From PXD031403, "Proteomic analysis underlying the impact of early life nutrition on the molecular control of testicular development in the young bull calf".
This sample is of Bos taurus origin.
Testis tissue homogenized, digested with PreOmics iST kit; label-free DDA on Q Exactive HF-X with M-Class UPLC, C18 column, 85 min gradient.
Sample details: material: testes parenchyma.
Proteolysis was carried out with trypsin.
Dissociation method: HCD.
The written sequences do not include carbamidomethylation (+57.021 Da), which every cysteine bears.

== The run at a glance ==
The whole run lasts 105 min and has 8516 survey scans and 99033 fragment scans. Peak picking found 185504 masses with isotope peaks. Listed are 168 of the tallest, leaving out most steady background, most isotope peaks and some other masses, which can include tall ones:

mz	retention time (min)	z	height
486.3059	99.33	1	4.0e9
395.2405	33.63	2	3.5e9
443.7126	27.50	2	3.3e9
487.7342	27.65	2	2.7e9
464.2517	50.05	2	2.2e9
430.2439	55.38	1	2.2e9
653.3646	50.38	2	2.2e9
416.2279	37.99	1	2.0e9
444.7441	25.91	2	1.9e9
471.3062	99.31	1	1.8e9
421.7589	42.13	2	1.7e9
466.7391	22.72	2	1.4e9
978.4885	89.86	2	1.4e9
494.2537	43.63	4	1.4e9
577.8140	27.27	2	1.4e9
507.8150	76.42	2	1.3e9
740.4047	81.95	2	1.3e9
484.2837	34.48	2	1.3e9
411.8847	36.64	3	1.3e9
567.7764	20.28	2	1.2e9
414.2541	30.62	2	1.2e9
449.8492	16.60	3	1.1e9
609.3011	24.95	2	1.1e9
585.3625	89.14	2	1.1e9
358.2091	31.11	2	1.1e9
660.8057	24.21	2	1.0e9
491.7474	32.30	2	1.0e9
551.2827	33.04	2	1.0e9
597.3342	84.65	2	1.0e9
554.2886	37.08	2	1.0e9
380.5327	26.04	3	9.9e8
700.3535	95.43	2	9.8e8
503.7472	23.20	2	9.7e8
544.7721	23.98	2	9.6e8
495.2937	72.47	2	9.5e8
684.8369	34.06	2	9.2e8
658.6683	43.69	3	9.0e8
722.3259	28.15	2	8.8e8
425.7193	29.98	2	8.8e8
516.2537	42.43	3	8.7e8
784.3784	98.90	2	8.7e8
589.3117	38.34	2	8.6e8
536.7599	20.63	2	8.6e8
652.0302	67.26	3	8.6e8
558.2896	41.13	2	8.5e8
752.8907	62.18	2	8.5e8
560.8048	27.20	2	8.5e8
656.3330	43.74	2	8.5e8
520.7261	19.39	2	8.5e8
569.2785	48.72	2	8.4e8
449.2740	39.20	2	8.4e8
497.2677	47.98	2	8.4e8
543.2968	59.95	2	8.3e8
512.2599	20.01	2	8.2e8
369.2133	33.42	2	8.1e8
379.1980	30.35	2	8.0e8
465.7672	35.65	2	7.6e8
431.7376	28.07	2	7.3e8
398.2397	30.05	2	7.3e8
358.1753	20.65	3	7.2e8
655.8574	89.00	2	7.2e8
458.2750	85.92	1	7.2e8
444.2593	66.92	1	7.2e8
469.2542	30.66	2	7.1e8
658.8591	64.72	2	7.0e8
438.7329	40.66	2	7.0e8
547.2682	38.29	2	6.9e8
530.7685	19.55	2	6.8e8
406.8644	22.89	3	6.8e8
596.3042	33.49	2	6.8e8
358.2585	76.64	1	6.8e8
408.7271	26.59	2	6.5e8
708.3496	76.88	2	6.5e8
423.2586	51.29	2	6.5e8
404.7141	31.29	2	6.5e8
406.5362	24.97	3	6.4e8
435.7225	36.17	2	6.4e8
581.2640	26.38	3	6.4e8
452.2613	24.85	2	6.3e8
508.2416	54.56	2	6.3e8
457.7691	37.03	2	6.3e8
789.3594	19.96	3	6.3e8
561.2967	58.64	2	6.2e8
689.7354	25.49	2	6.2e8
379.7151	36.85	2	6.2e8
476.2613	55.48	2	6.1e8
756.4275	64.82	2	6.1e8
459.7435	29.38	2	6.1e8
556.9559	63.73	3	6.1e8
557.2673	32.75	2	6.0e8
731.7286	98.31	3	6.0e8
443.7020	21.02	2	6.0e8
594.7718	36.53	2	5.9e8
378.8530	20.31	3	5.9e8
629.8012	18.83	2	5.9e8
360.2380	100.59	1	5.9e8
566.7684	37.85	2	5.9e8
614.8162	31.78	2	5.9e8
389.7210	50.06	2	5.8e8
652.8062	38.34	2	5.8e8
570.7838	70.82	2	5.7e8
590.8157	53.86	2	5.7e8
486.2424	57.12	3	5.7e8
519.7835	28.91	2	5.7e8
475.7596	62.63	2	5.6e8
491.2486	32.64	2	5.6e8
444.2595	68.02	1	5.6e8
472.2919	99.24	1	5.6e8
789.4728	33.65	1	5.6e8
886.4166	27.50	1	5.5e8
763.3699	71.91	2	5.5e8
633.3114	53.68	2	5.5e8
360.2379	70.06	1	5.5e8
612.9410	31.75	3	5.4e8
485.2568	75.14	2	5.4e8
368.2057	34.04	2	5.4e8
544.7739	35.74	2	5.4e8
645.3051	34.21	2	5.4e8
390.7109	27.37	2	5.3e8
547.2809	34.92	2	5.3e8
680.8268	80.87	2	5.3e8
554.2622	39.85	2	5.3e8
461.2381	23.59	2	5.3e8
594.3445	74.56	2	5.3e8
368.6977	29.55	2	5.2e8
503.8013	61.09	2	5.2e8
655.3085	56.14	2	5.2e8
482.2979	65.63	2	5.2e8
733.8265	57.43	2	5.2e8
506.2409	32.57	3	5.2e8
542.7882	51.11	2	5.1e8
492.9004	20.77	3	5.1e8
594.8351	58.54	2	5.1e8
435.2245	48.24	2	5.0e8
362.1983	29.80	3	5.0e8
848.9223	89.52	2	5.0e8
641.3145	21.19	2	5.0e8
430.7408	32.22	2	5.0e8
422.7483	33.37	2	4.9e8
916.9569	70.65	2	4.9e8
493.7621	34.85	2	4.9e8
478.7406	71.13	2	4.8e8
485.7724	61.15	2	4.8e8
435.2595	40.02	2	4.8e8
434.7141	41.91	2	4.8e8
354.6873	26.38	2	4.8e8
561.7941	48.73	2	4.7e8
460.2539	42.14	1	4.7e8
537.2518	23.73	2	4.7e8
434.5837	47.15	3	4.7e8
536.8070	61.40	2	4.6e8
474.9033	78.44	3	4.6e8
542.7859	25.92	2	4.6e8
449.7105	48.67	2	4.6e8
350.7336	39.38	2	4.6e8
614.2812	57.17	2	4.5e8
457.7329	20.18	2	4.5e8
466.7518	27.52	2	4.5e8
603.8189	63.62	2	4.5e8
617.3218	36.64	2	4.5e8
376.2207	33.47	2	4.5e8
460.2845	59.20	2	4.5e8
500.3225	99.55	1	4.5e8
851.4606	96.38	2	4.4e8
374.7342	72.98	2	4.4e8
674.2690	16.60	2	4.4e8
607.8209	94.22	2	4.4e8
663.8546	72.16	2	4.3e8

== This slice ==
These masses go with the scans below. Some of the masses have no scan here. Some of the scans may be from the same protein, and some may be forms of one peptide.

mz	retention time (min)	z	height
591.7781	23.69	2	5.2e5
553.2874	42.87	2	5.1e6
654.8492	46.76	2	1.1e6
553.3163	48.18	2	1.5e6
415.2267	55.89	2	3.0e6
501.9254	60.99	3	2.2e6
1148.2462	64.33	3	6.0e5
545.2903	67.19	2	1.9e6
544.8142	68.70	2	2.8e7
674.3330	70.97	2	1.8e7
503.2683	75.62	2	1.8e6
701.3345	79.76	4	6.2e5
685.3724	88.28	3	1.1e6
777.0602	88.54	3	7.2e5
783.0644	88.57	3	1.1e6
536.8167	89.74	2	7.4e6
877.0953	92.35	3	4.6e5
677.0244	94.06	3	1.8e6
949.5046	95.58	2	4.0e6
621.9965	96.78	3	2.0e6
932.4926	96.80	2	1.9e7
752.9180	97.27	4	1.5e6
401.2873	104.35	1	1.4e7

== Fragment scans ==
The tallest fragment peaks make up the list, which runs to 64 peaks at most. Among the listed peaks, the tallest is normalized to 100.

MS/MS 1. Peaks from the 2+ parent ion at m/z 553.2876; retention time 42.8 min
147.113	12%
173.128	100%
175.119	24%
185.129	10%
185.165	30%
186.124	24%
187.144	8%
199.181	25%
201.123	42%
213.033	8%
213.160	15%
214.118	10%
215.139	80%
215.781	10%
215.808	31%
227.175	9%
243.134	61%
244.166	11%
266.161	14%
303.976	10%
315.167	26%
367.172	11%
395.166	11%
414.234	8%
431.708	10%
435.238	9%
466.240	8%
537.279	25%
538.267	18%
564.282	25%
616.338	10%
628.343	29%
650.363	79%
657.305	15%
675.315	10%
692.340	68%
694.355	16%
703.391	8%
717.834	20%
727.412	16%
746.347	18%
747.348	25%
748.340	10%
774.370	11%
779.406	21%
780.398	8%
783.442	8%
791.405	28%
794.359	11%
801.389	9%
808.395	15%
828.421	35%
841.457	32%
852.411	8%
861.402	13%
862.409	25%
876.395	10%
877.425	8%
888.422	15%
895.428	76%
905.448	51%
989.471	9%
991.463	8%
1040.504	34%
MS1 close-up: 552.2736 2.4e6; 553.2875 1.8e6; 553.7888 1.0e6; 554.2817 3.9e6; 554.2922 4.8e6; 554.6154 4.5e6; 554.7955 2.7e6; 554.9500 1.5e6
Ion assignments:
a2 173.128
y1 175.119
b2 201.123
b3 315.167
b4 414.234
y3 435.238
y4 564.282
y5-CH4SO 628.343
y5-NH3 675.315
y5 692.340
y6-CH4SO 727.412
y6-NH3 774.370
y6 791.405
y7-CH4SO 841.457
y7-NH3 888.422
y7 905.448
Plausible peptides: {"SLNVQEM[Oxidation]LR": "99%"}
Source protein: Cholesterol side-chain cleavage enzyme, mitochondrial (CYP11A1, P00189)

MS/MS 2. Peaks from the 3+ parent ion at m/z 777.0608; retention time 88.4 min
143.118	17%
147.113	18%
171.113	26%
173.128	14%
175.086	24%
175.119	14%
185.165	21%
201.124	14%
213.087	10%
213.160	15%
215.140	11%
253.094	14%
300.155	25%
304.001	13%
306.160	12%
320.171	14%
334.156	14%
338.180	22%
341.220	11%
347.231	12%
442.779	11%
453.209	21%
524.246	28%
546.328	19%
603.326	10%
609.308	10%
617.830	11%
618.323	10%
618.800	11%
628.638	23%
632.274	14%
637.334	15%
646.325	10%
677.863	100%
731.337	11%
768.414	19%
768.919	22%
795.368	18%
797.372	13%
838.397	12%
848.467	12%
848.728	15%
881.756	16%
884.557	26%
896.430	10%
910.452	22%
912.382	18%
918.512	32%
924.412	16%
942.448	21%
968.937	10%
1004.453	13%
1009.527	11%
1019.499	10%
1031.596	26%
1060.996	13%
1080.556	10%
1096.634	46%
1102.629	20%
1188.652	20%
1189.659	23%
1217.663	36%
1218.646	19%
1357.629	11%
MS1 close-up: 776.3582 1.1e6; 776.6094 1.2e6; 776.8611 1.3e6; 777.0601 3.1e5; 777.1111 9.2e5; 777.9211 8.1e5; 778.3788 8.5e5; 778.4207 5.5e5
Ion assignments:
y1 147.113
y8++ 442.779
b5 632.274
b6 731.337
y8 884.557
y10 1096.634
Plausible peptides: {"DQM[Oxidation]LQVQSSAEPDPLLATLEK": "90%"}
Source protein: Protein phosphatase 6 regulatory subunit 3 (PPP6R3, A0A3Q1MMR9)
Probable second peptide in the scan: SLHDALCVLAQTVK (2+, m/z 777.92): b2 201.124, y3 347.231, b4 453.209, b5 524.246, y5 546.328, b6 637.334, b7 797.372, b8 896.430, y8 918.512, b9 1009.527, y9 1031.596, b10 1080.556, y10 1102.629, y11 1217.663

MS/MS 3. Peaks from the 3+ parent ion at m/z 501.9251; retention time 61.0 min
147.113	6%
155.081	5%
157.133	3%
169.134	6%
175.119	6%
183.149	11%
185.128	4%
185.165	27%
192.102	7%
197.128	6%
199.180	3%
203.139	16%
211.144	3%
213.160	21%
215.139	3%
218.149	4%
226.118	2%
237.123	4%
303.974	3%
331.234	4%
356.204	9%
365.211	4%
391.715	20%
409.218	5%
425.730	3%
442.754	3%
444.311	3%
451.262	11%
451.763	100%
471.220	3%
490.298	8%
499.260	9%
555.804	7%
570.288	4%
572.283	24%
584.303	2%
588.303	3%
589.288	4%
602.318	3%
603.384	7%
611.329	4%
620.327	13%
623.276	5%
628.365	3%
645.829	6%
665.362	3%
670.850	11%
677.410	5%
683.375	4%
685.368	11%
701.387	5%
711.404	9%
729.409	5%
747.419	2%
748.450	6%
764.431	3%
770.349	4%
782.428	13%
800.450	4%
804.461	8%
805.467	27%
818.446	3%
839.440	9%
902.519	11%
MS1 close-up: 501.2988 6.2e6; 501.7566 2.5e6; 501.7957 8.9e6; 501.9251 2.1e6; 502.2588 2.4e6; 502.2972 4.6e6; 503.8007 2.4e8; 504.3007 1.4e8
Ion assignments:
y1 175.119
a2 237.123
y6++ 425.730
y7++ 499.260
y8++ 555.804
y9-H2O++ 611.329
y9++ 620.327
y10++ 670.850
Plausible peptides: {"YTEIFYQDLRR": "90%"}
Source protein: Cholesterol side-chain cleavage enzyme, mitochondrial (CYP11A1, P00189)
Probable second peptide in the scan: YGPIYSFR (2+, m/z 501.76): y3 409.218, y4 572.283, y5 685.368, y7 839.440

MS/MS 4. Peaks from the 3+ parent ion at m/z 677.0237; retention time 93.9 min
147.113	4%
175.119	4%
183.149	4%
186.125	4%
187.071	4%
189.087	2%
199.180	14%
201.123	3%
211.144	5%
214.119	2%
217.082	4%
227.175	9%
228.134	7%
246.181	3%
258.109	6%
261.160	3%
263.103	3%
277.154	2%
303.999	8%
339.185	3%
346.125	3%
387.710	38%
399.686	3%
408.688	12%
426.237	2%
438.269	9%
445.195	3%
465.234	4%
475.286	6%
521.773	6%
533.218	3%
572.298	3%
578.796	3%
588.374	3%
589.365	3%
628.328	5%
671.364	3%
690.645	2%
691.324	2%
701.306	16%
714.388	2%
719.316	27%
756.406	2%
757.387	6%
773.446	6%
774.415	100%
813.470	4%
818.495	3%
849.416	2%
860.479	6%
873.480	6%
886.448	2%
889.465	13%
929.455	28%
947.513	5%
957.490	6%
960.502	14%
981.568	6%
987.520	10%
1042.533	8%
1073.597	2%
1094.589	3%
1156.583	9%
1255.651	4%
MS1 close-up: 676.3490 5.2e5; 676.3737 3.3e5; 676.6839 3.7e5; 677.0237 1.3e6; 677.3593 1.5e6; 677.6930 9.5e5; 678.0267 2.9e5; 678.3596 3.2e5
Ion assignments:
y1 175.119
int. PL-CO 183.149
int. NV-CO 186.125
int. TS 189.087
int. PL 211.144
int. NV 214.119
int. LN 228.134
b4-H2O++ 258.109
int. LY 277.154
y5++ 339.185
y6++ 387.710
b7-H2O++ 399.686
b7++ 408.688
int. PLLN 438.269
b8++ 465.234
b9++ 521.773
b4 533.218
b10++ 578.796
b11++ 628.328
a6 691.324
b6-H2O 701.306
b6 719.316
y6-H2O 756.406
y6-NH3 757.387
y6 774.415
y7 873.480
b8 929.455
y8 987.520
b9 1042.533
b10 1156.583
b11 1255.651
Plausible peptides: {"M[Oxidation]FHTSVPLLNVPPELYR": "99%"}
Source protein: Cholesterol side-chain cleavage enzyme, mitochondrial (CYP11A1, P00189)
Probable second peptide in the scan: LLSEEVFDFSSGQITQVK (3+, m/z 676.35): y1 147.113, b2 227.175, y2 246.181, y4 475.286, y5 588.374, b6 671.364, y7 773.446, y8 860.479, y9 947.513, y10 1094.589

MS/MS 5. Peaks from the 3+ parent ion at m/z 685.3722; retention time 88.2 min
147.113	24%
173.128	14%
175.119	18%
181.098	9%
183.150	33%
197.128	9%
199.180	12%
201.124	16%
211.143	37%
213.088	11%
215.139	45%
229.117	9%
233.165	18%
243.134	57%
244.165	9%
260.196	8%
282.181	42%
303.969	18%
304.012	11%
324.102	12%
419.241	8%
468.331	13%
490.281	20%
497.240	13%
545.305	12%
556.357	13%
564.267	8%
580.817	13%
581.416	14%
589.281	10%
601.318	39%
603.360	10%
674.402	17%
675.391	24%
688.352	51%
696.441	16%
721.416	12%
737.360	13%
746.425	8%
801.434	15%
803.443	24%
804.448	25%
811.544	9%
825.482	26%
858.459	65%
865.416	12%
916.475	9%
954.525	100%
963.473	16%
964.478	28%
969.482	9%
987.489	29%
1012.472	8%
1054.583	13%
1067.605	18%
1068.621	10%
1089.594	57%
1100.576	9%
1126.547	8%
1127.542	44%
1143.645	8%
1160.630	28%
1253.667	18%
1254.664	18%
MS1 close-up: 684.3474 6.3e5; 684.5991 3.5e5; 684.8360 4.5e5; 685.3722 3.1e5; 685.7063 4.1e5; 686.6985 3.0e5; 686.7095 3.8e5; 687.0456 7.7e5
Ion assignments:
y1 147.113
y2 260.196
b4 468.331
b5 581.416
y5 601.318
y6 688.352
b6 696.441
y13++ 737.360
y7 801.434
b7 825.482
y8 858.459
b8 954.525
y9-H2O 969.482
y9 987.489
b9 1067.605
y10 1100.576
b11 1253.667
b11 13C 1254.664
Plausible peptides: {"RLVVLDEELEGISPDELK": "99%"}
Source protein: Glia maturation factor beta (GMFB, P60984)

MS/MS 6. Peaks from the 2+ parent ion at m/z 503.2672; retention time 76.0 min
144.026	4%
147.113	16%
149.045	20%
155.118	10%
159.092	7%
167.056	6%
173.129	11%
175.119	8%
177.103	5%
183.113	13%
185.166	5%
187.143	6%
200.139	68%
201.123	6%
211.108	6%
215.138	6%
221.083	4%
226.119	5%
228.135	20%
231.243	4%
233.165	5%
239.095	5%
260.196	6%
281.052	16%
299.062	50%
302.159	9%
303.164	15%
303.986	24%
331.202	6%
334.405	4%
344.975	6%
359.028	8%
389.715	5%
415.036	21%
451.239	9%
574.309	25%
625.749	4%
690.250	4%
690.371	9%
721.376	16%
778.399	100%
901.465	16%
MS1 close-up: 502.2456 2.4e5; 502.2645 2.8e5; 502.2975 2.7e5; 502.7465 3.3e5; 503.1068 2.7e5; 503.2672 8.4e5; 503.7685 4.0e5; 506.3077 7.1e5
Ion assignments:
Imm-W 159.092
y1 175.119
a2 200.139
b2-NH3 211.108
b2 228.135
y5 574.309
y6 721.376
y7 778.399
Plausible peptides: {"NLGFGWGVR": "80%"}
Source protein: Cholesterol side-chain cleavage enzyme, mitochondrial (CYP11A1, P00189), if the peptide is right

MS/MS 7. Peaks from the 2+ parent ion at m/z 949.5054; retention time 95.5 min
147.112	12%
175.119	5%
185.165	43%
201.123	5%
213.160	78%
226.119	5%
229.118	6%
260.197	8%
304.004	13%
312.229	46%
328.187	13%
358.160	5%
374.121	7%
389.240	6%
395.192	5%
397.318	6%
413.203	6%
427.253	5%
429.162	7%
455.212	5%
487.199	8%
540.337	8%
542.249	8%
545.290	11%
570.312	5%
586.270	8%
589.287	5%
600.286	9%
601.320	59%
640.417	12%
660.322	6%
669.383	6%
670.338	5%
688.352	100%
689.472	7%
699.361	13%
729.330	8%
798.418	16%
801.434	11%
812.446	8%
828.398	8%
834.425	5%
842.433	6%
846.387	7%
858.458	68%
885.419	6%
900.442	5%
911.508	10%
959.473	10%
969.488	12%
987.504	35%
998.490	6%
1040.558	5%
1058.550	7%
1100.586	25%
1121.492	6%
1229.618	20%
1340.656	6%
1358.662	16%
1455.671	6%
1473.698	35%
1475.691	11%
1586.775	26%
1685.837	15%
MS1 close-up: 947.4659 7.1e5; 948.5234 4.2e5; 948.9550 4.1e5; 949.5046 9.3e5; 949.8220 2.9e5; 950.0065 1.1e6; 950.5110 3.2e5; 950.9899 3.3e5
Against scan 5, this peptide measures about 156.10 Da lighter. Recurring here: that scan's y1, y2, y5, y6, y7, y8, y9 and y10. Moved by the same mass: that scan's b4 to 312.229 (b3 here), b6 to 540.337 (b5 here), b7 to 669.383 (b6 here), b8 to 798.418 (b7 here), b9 to 911.508 (b8 here).
Ion assignments:
y1 147.112
a2 185.165
int. IS 201.123
b2 213.160
int. LD 229.118
y2 260.197
b3 312.229
int. VLD 328.187
int. LDE 358.160
int. DEE 374.121
y3 389.240
int. ISPD 413.203
int. VVLD 427.253
int. SPDE 429.162
int. PDEL 455.212
b5 540.337
y5 601.320
b6 669.383
y6-H2O 670.338
y6 688.352
b7 798.418
y7 801.434
y15-H2O++ 834.425
y8 858.458
b8 911.508
y9-H2O 969.488
y9 987.504
b9 1040.558
y10 1100.586
y11 1229.618
y12-H2O 1340.656
y12 1358.662
y13-H2O 1455.671
y13 1473.698
y14 1586.775
y15 1685.837
Plausible peptides: {"LVVLDEELEGISPDELK": "99%"}
Source protein: Glia maturation factor beta (GMFB, P60984)

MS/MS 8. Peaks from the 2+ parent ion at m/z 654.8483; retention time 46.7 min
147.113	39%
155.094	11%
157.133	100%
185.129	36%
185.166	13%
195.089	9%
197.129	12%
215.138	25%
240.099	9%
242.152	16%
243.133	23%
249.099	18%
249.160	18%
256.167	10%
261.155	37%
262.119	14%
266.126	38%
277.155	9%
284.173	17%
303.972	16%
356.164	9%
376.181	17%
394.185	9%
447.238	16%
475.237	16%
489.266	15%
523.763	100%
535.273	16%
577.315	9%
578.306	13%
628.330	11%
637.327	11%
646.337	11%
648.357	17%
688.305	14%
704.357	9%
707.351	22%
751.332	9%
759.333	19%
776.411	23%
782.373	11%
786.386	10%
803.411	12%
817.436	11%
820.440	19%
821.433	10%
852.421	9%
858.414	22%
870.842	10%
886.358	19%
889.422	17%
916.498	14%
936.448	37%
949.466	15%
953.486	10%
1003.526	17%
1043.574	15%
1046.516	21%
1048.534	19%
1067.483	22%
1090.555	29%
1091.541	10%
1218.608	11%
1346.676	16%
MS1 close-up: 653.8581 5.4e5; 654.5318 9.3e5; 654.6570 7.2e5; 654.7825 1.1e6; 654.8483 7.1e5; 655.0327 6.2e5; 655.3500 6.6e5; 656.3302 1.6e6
Ion assignments:
y1 147.113
b2-NH3 249.099
y2 261.155
b2 266.126
y3 376.181
b3 394.185
y4 489.266
y10-H2O++ 577.315
b5 578.306
precursor-NH3++ 646.337
b6 707.351
b7-NH3 803.411
b7 820.440
b8-NH3 916.498
y9 1043.574
b9 1048.534
Plausible peptides: {"HQQALEILDNK": "99%"}
Source protein: Secernin-3 (SCRN3, Q17QS0)
Probable second peptide in the scan: AIGSASEGAQSSLQEVYHK (3+, m/z 654.66): b2 185.129, b3 242.152, y2 284.173, y3 447.238, y8 1003.526, y9 1090.555, y10 1218.608, y12 1346.676

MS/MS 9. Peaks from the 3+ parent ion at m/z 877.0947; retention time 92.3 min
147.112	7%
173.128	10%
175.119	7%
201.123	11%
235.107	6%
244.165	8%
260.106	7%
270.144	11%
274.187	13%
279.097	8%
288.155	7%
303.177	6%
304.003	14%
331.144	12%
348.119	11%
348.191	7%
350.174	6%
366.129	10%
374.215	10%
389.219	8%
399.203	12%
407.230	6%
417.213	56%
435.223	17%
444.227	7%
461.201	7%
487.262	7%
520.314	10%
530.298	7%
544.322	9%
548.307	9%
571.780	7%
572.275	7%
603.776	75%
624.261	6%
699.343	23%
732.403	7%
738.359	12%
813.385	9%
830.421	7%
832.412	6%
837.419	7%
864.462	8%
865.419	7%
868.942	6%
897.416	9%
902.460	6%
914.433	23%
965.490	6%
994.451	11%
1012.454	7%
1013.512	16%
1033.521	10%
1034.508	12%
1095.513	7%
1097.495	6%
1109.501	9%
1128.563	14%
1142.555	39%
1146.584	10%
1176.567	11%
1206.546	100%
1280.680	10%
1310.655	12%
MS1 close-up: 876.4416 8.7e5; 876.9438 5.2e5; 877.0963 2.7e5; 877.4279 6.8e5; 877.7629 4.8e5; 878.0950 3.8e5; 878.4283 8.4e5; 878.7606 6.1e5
Ion assignments:
y1 175.119
b2 279.097
y2 303.177
b3-H2O 348.119
b3 366.129
y3 374.215
b4-H2O 461.201
y5 544.322
y7 732.403
y16-H2O++ 832.412
y10 1095.513
Plausible peptides: {"YDSIPLSTALLGDTSDTM[Oxidation]STGLAQR": "90%"}
Source protein: Proteasome assembly chaperone 4 (PSMG4, F1MDD0)

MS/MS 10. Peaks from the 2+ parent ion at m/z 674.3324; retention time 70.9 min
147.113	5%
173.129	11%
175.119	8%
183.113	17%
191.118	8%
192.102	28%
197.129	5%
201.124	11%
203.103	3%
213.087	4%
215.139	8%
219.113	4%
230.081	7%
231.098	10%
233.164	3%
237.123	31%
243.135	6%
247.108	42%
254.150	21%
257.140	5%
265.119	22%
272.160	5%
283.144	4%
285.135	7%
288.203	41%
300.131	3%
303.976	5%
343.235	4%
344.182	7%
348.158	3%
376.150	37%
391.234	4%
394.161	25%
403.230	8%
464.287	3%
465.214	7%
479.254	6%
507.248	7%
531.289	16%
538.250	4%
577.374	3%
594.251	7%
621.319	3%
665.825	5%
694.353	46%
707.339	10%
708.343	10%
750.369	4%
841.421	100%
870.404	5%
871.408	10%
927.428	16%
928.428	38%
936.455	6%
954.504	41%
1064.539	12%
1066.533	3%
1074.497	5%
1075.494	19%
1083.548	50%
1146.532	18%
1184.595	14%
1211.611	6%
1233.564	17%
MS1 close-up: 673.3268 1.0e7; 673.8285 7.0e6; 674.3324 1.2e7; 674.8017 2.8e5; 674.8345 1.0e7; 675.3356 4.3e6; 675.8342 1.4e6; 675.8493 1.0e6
Ion assignments:
y1 175.119
int. TE-CO 203.103
int. TE-H2O 213.087
int. EI-CO 215.139
int. TE 231.098
a2 237.123
int. EI 243.135
b2-H2O 247.108
b2 265.119
y2 288.203
int. TEI 344.182
b3-H2O 376.150
b3 394.161
y3 403.230
b4 507.248
y4 531.289
precursor-NH3++ 665.825
y5 694.353
y6 841.421
b7-H2O 927.428
y7 954.504
y8 1083.548
y9 1184.595
Plausible peptides: {"YTEIFYQDLR": "99%"}
Source protein: Cholesterol side-chain cleavage enzyme, mitochondrial (CYP11A1, P00189)
Probable second peptide in the scan: ISAFGYLECSAK (2+, m/z 673.33): y1 147.113, b2 201.124, b3 272.160, y4 465.214, y5 594.251, y6 707.339, y7 870.404, y9 1074.497

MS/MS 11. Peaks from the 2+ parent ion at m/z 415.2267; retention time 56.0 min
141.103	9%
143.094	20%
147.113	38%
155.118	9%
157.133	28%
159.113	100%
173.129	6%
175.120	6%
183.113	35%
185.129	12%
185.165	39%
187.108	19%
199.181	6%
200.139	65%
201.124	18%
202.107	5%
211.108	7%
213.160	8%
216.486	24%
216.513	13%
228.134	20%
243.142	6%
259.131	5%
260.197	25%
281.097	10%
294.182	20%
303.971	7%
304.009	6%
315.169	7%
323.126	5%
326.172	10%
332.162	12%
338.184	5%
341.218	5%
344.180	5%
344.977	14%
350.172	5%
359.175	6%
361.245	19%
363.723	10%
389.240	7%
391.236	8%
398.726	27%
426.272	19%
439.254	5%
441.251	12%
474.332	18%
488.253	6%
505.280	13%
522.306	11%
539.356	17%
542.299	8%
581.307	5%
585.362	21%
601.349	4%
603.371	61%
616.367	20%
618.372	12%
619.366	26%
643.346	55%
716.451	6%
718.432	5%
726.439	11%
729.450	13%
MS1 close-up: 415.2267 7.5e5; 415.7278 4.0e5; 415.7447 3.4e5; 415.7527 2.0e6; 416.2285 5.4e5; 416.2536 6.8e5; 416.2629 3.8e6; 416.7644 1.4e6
Ion assignments:
y1 147.113
a2 159.113
b2 187.108
y2 294.182
int. TTF-H2O 332.162
int. TTF 350.172
y3 441.251
y4 542.299
y5 643.346
Plausible peptides: {"SVTTFFK": "98%"}
Source protein: Eukaryotic translation initiation factor 4 gamma 1 (EIF4G1, F1MX04)

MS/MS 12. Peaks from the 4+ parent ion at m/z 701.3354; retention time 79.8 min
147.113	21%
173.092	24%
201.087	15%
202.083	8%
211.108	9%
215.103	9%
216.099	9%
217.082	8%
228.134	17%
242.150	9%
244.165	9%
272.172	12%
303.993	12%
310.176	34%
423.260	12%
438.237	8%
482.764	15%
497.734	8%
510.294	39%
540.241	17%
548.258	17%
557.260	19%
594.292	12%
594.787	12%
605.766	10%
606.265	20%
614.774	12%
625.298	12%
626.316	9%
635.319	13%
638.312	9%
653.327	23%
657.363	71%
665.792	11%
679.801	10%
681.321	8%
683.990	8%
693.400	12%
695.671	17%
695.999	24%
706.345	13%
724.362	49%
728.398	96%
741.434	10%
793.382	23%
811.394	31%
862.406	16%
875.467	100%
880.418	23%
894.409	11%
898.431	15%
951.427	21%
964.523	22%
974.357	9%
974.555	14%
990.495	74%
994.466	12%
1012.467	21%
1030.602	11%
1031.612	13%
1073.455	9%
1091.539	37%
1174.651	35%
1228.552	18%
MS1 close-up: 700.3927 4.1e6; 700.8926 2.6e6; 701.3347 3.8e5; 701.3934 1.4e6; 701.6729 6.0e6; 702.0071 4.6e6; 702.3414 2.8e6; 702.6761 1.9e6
Ion assignments:
y1 147.113
b2 202.083
y9++ 482.764
y5 626.316
y17+++ 653.327
y13-NH3++ 728.398
y9 964.523
b8 974.357
Plausible peptides: {"NSDRPCDEVQEVVYFPAAVHDNLK": "90%"}
Source protein: Secernin-3 (SCRN3, Q17QS0)
Probable second peptide in the scan: VDSHTLASSNTDFAFSLYK (3+, m/z 701.67): b2 215.103, y2 310.176, y3 423.260, y4 510.294, b5 540.241, y5 657.363, b7 724.362, b8 811.394, y7 875.467, b9 898.431, y8 990.495, b10 1012.467, y9 1091.539, b12 1228.552

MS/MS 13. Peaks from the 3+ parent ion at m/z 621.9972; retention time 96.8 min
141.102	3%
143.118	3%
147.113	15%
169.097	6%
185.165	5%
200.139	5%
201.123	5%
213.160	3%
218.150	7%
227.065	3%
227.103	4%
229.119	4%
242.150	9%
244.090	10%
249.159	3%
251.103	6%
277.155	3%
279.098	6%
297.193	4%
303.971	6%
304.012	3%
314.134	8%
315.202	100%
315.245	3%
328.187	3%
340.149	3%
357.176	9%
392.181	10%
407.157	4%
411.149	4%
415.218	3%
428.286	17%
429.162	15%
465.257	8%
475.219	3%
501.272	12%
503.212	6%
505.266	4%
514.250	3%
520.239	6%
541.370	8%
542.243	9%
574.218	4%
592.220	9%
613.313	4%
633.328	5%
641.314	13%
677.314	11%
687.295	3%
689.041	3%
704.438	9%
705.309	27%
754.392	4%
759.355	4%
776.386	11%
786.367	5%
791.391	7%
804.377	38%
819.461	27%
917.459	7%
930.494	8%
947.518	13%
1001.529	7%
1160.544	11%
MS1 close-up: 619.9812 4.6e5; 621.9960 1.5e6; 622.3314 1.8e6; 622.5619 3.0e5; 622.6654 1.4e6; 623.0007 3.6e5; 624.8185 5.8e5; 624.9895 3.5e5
Ion assignments:
int. PA-CO 141.102
y1 147.113
int. PA 169.097
int. LV-CO 185.165
y2-H2O 200.139
y2-NH3 201.123
int. LV 213.160
y2 218.150
int. PE 227.103
int. DL 229.119
int. LQ 242.150
int. QD 244.090
int. YL-CO 249.159
int. DY-CO 251.103
int. YL 277.155
int. DY 279.098
y3-H2O 297.193
int. PES 314.134
y3 315.202
int. DLV 328.187
int. LQD 357.176
int. DYL 392.181
int. QDY 407.157
int. SDLV 415.218
y4 428.286
int. PESD 429.162
y8-H2O++ 465.257
int. DYLI 505.266
int. LQDY 520.239
y5 541.370
int. PESDL 542.243
b5-H2O 574.218
b5 592.220
int. PESDLV 641.314
a6 677.314
b6-H2O 687.295
y6 704.438
b6 705.309
a7 776.386
b7-H2O 786.367
b7 804.377
y7 819.461
b8 917.459
y8-NH3 930.494
y8 947.518
b10 1160.544
Plausible peptides: {"YPESDLVLQDYLIPAK": "99%"}
Source protein: Cholesterol side-chain cleavage enzyme, mitochondrial (CYP11A1, P00189)

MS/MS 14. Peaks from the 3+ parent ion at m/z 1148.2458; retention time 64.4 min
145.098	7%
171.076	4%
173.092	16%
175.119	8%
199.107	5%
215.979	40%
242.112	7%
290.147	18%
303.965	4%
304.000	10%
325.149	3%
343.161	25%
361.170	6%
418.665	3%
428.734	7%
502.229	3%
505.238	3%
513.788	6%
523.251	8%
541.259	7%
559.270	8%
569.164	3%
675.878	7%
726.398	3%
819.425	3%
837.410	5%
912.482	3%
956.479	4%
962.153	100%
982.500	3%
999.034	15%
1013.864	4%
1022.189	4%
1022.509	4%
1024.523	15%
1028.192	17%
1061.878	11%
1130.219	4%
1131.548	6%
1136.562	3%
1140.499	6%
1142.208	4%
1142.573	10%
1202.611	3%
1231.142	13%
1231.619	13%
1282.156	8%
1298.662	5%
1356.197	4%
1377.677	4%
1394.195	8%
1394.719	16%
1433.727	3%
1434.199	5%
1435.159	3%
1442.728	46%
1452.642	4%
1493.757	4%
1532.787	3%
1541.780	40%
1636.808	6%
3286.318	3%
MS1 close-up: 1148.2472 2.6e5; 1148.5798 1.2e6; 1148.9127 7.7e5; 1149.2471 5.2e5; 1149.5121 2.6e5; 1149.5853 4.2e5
Ion assignments:
a2 145.098
b2 173.092
y1 175.119
int. TP 199.107
b3-H2O 242.112
y2 290.147
b4-H2O 343.161
b4 361.170
y7++ 428.734
y4 502.229
y9++ 513.788
b6-H2O 541.259
b6 559.270
y12++ 675.878
y13++ 726.398
y15++ 819.425
y19++ 1024.523
precursor-NH3+++ 1142.573
y23++ 1202.611
y24++ 1231.142
b15-H2O 1377.677
y27++ 1394.195
y28-H2O++ 1433.727
y28-NH3++ 1434.199
y28++ 1442.728
y30-H2O++ 1532.787
y30++ 1541.780
Plausible peptides: {"TASTPTPPQTGGGLEPQANGETPQVAVVVRPDDR": "90%"}
Source protein: Eukaryotic translation initiation factor 4 gamma 1 (EIF4G1, F1MX04)

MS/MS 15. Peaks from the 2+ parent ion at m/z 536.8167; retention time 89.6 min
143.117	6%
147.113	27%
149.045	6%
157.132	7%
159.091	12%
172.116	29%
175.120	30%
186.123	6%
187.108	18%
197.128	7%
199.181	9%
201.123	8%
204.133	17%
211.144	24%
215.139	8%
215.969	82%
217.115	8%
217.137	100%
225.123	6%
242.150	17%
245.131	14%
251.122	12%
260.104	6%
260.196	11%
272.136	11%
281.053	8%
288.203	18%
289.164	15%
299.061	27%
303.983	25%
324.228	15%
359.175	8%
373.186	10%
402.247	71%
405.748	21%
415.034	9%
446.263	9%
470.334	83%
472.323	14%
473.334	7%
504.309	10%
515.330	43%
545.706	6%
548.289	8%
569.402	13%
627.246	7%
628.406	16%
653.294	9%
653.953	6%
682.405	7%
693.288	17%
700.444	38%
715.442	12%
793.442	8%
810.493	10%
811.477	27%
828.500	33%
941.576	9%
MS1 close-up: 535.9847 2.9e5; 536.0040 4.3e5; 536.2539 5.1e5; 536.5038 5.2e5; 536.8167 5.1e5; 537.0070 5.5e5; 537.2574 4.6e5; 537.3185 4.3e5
Ion assignments:
y1 147.113
a2 217.137
b2 245.131
y2 260.196
int. PLL 324.228
int. QMV 359.175
b3 373.186
y4 470.334
y5 569.402
y6 700.444
y7-NH3 811.477
y7 828.500
y8 941.576
Plausible peptides: {"MLQMVPLLK": "99%"}
Source protein: Cholesterol side-chain cleavage enzyme, mitochondrial (CYP11A1, P00189)

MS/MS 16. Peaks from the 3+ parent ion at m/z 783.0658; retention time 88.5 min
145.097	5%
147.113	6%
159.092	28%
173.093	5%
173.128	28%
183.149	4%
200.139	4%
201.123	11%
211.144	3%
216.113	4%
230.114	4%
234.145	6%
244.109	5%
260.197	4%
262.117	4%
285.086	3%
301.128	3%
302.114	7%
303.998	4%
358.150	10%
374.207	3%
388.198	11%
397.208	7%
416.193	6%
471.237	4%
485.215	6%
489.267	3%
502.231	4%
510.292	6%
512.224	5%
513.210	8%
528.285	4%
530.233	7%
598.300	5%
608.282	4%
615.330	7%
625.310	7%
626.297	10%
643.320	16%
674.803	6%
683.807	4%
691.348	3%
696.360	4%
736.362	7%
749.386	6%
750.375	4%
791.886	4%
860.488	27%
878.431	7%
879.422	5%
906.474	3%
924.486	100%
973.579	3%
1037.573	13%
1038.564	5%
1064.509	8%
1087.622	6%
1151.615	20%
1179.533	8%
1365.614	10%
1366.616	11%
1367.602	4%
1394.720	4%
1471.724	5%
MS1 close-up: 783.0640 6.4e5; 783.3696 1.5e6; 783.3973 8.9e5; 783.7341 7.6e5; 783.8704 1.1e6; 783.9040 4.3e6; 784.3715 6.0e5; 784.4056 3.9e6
Ion assignments: none made
Plausible peptides: unassigned

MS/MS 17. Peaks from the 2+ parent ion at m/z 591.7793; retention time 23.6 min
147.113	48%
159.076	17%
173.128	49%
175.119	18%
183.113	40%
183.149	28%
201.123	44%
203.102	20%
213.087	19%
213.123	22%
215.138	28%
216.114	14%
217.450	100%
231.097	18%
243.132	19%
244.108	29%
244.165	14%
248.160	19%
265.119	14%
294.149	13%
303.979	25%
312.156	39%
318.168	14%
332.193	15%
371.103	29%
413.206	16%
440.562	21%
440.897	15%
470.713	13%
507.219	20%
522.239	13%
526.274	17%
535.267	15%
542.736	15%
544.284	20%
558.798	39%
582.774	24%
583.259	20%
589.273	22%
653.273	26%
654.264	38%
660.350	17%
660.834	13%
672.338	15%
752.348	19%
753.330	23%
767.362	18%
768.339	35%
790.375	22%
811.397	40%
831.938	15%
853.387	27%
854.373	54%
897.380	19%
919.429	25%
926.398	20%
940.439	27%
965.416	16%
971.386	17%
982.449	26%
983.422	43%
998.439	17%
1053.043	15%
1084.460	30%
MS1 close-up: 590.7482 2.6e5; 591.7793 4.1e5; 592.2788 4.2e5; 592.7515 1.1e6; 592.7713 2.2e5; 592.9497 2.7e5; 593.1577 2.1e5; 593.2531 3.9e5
Ion assignments:
y1 147.113
a2 173.128
b2-H2O 183.113
b2 201.123
y2 294.149
b3-H2O 312.156
b4-H2O 413.206
y5 522.239
precursor-H2O++ 582.774
precursor-NH3++ 583.259
y6-CH4SO 589.273
y6 653.273
y7 752.348
y8 853.387
y9-NH3 965.416
y9 982.449
Plausible peptides: {"VTETVMNGGM[Oxidation]K": "95%", "VTETVM[Oxidation]NGGMK": "5%"}
The site of the modification is ambiguous.
Source protein: Protein phosphatase 6 regulatory subunit 3 (PPP6R3, A0A3Q1MMR9)

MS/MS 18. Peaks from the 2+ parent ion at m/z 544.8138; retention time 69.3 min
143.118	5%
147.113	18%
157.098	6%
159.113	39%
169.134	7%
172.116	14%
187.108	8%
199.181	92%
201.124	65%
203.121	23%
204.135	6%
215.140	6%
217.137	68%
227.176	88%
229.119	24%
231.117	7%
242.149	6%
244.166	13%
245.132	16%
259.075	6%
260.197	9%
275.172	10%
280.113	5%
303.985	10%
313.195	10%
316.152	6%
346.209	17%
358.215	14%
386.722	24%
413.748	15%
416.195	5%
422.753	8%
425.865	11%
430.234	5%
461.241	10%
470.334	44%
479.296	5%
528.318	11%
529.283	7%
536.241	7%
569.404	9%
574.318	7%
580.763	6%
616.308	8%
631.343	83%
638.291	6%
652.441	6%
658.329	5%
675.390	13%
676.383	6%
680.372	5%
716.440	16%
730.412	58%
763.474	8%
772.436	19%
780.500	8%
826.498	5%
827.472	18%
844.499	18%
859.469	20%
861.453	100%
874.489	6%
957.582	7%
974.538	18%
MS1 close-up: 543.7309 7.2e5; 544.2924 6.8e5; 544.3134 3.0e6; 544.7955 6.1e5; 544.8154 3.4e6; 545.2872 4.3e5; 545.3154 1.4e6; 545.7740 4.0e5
Relative to scan 15, this peptide measures about 15.99 Da heavier. Shared peaks include scan 15's b2, y1, y2, y4 and y5. Moved by the same mass: that scan's y6 to 716.440, y7 to 844.499, y8 to 957.582.
Ion assignments:
y1 147.113
a2 217.137
b2 245.132
y2 260.197
y7++ 422.753
y4 470.334
y8++ 479.296
y5 569.404
y6-CH4SO 652.441
y6 716.440
y7-CH4SO 780.500
y7-NH3 827.472
y7 844.499
y8 957.582
Plausible peptides: {"MLQM[Oxidation]VPLLK": "99%"}
Source protein: Cholesterol side-chain cleavage enzyme, mitochondrial (CYP11A1, P00189)
Probable second peptide in the scan: DISPFGNIPK (2+, m/z 544.29): b2 229.119, y2 244.166, b3 316.152, y5 528.318, y7 772.436, y8 859.469

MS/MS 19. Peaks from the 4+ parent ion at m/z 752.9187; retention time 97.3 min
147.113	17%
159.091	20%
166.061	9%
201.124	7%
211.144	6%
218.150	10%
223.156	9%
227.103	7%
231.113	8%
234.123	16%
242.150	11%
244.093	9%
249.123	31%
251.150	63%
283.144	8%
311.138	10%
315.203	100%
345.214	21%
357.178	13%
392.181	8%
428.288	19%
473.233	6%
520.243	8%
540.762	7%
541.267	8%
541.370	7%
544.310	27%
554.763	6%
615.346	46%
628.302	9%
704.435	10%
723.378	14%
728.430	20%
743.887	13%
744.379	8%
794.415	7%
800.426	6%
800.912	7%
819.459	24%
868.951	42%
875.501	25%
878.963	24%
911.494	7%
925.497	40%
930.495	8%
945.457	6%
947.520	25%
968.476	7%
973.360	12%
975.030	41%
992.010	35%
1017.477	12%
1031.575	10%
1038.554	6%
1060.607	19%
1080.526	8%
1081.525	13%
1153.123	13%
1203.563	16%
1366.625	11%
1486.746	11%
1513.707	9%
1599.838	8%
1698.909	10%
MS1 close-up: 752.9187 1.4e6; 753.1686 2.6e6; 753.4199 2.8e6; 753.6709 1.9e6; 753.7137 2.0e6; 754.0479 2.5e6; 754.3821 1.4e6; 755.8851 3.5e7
Compared with scan 13, the neutral mass is about 1144.68 Da heavier. Shared peaks include that scan's y1, y2, y3, y4, y5, y6, y7 and y8.
Ion assignments:
y1 147.113
y2-NH3 201.124
int. PI 211.144
y2 218.150
a2 223.156
int. PE 227.103
int. LQ 242.150
int. QD 244.093
b2 251.150
y3 315.203
int. LQD 357.178
int. DYL 392.181
y4 428.288
int. LQDY 520.243
y5 541.370
y6 704.435
y7 819.459
b15++ 868.951
b16++ 925.497
y8-NH3 930.495
y8 947.520
b17++ 975.030
b18++ 1031.575
y9 1060.607
b20++ 1153.123
Plausible peptides: {"LHPISVTLQRYPESDLVLQDYLIPAK": "90%"}
Source protein: Cholesterol side-chain cleavage enzyme, mitochondrial (CYP11A1, P00189)
Probable second peptide in the scan: EFPEPHLGQWYFIAGAAPTK (3+, m/z 753.71): y3 345.214, y6 544.310, y7 615.346, y8 728.430, y9 875.501

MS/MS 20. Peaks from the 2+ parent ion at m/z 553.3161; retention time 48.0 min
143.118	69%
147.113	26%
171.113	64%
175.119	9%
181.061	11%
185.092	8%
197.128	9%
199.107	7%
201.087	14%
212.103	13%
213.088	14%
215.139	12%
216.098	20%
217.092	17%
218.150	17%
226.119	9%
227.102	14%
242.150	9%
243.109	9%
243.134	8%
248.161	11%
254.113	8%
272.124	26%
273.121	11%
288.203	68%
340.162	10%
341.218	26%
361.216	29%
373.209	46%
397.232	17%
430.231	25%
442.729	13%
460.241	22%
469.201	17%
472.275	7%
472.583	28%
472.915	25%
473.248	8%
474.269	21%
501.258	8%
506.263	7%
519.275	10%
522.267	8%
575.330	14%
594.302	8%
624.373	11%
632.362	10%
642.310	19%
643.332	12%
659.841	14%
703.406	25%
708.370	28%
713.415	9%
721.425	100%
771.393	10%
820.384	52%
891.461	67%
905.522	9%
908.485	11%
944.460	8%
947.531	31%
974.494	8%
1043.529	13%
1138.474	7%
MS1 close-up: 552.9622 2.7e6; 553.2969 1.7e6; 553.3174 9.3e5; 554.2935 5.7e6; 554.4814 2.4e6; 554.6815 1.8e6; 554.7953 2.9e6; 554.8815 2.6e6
Ion assignments:
y1 147.113
b2 201.087
b3-H2O 254.113
b3 272.124
y3 341.218
y7++ 361.216
y6 624.373
y7 721.425
Plausible peptides: {"EAALPPVSPPK": "99%"}
Source protein: Eukaryotic translation initiation factor 4 gamma 1 (EIF4G1, F1MX04)

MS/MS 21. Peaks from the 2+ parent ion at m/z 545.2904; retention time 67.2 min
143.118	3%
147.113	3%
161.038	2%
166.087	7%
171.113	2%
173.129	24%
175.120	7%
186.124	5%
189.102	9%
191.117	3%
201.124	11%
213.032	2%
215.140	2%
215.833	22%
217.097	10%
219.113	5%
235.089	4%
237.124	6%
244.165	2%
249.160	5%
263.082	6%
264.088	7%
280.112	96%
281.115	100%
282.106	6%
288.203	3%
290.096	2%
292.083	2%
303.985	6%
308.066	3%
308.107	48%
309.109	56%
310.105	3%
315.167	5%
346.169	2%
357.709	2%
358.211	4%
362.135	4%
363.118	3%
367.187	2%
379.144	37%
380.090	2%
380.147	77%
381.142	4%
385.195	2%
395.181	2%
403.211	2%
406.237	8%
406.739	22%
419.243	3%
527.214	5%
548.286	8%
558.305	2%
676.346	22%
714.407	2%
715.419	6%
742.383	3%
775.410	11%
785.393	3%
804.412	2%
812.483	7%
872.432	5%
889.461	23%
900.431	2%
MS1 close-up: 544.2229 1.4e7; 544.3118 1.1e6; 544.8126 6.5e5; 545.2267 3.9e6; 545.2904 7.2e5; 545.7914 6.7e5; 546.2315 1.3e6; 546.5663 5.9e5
Relative to scan 1, the neutral mass is about 15.99 Da lighter. Shared peaks include that scan's b2, b3 and y1. Moved by the same mass: scan 1's y3 to 419.243, y4 to 548.286, y5 to 676.346, y6 to 775.410, y7 to 889.461.
Ion assignments:
a2 173.129
y1 175.120
b2 201.124
y2 288.203
b3 315.167
y3 419.243
y4 548.286
y5 676.346
y6 775.410
y7-NH3 872.432
y7 889.461
Plausible peptides: {"SLNVQEMLR": "99%"}
Source protein: Cholesterol side-chain cleavage enzyme, mitochondrial (CYP11A1, P00189)

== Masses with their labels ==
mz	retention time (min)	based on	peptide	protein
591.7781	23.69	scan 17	VTETVMNGGM[Oxidation]K (site uncertain)	PPP6R3
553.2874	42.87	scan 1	SLNVQEM[Oxidation]LR	CYP11A1
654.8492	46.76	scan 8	HQQALEILDNK	SCRN3
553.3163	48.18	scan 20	EAALPPVSPPK	EIF4G1
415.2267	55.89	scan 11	SVTTFFK	EIF4G1
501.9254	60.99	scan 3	YTEIFYQDLRR	CYP11A1
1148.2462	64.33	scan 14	TASTPTPPQTGGGLEPQANGETPQVAVVVRPDDR	EIF4G1
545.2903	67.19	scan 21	SLNVQEMLR	CYP11A1
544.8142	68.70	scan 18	MLQM[Oxidation]VPLLK	CYP11A1
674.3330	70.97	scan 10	YTEIFYQDLR	CYP11A1
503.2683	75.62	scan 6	NLGFGWGVR (uncertain)	CYP11A1, if the peptide is right
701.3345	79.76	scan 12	NSDRPCDEVQEVVYFPAAVHDNLK	SCRN3
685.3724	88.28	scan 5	RLVVLDEELEGISPDELK	GMFB
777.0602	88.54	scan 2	DQM[Oxidation]LQVQSSAEPDPLLATLEK	PPP6R3
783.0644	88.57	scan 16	no label	-
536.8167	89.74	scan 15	MLQMVPLLK	CYP11A1
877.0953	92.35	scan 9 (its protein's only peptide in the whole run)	YDSIPLSTALLGDTSDTM[Oxidation]STGLAQR	PSMG4 (rests on one peptide)
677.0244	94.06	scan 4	M[Oxidation]FHTSVPLLNVPPELYR	CYP11A1
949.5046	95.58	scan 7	LVVLDEELEGISPDELK	GMFB
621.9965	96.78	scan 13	YPESDLVLQDYLIPAK	CYP11A1
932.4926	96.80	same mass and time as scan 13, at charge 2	YPESDLVLQDYLIPAK	CYP11A1
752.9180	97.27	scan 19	LHPISVTLQRYPESDLVLQDYLIPAK	CYP11A1
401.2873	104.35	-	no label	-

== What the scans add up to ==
- Scans 1, 3, 4, 10, 13, 15, 18, 19 and 21: 7 peptides of Cholesterol side-chain cleavage enzyme, mitochondrial (CYP11A1, P00189). These scans cover residues 240-256, 280-290, 344-352, 369-377 and 386-411 of its 520 residues. Scan 6 may belong here too.
- Scans 2 and 17: 2 peptides of Protein phosphatase 6 regulatory subunit 3 (PPP6R3, A0A3Q1MMR9). These scans cover residues 224-244 and 789-799 of its 879 residues.
- Scans 5 and 7: 2 peptides of Glia maturation factor beta (GMFB, P60984). These scans cover residues 41-58 of its 142 residues.
- Scans 8 and 12: 2 peptides of Secernin-3 (SCRN3, Q17QS0). These scans cover residues 26-49 and 355-365 of its 422 residues.
- Scans 11, 14 and 20: 3 peptides of Eukaryotic translation initiation factor 4 gamma 1 (EIF4G1, F1MX04). These scans cover residues 209-242, 1231-1241 and 1588-1594 of its 1607 residues.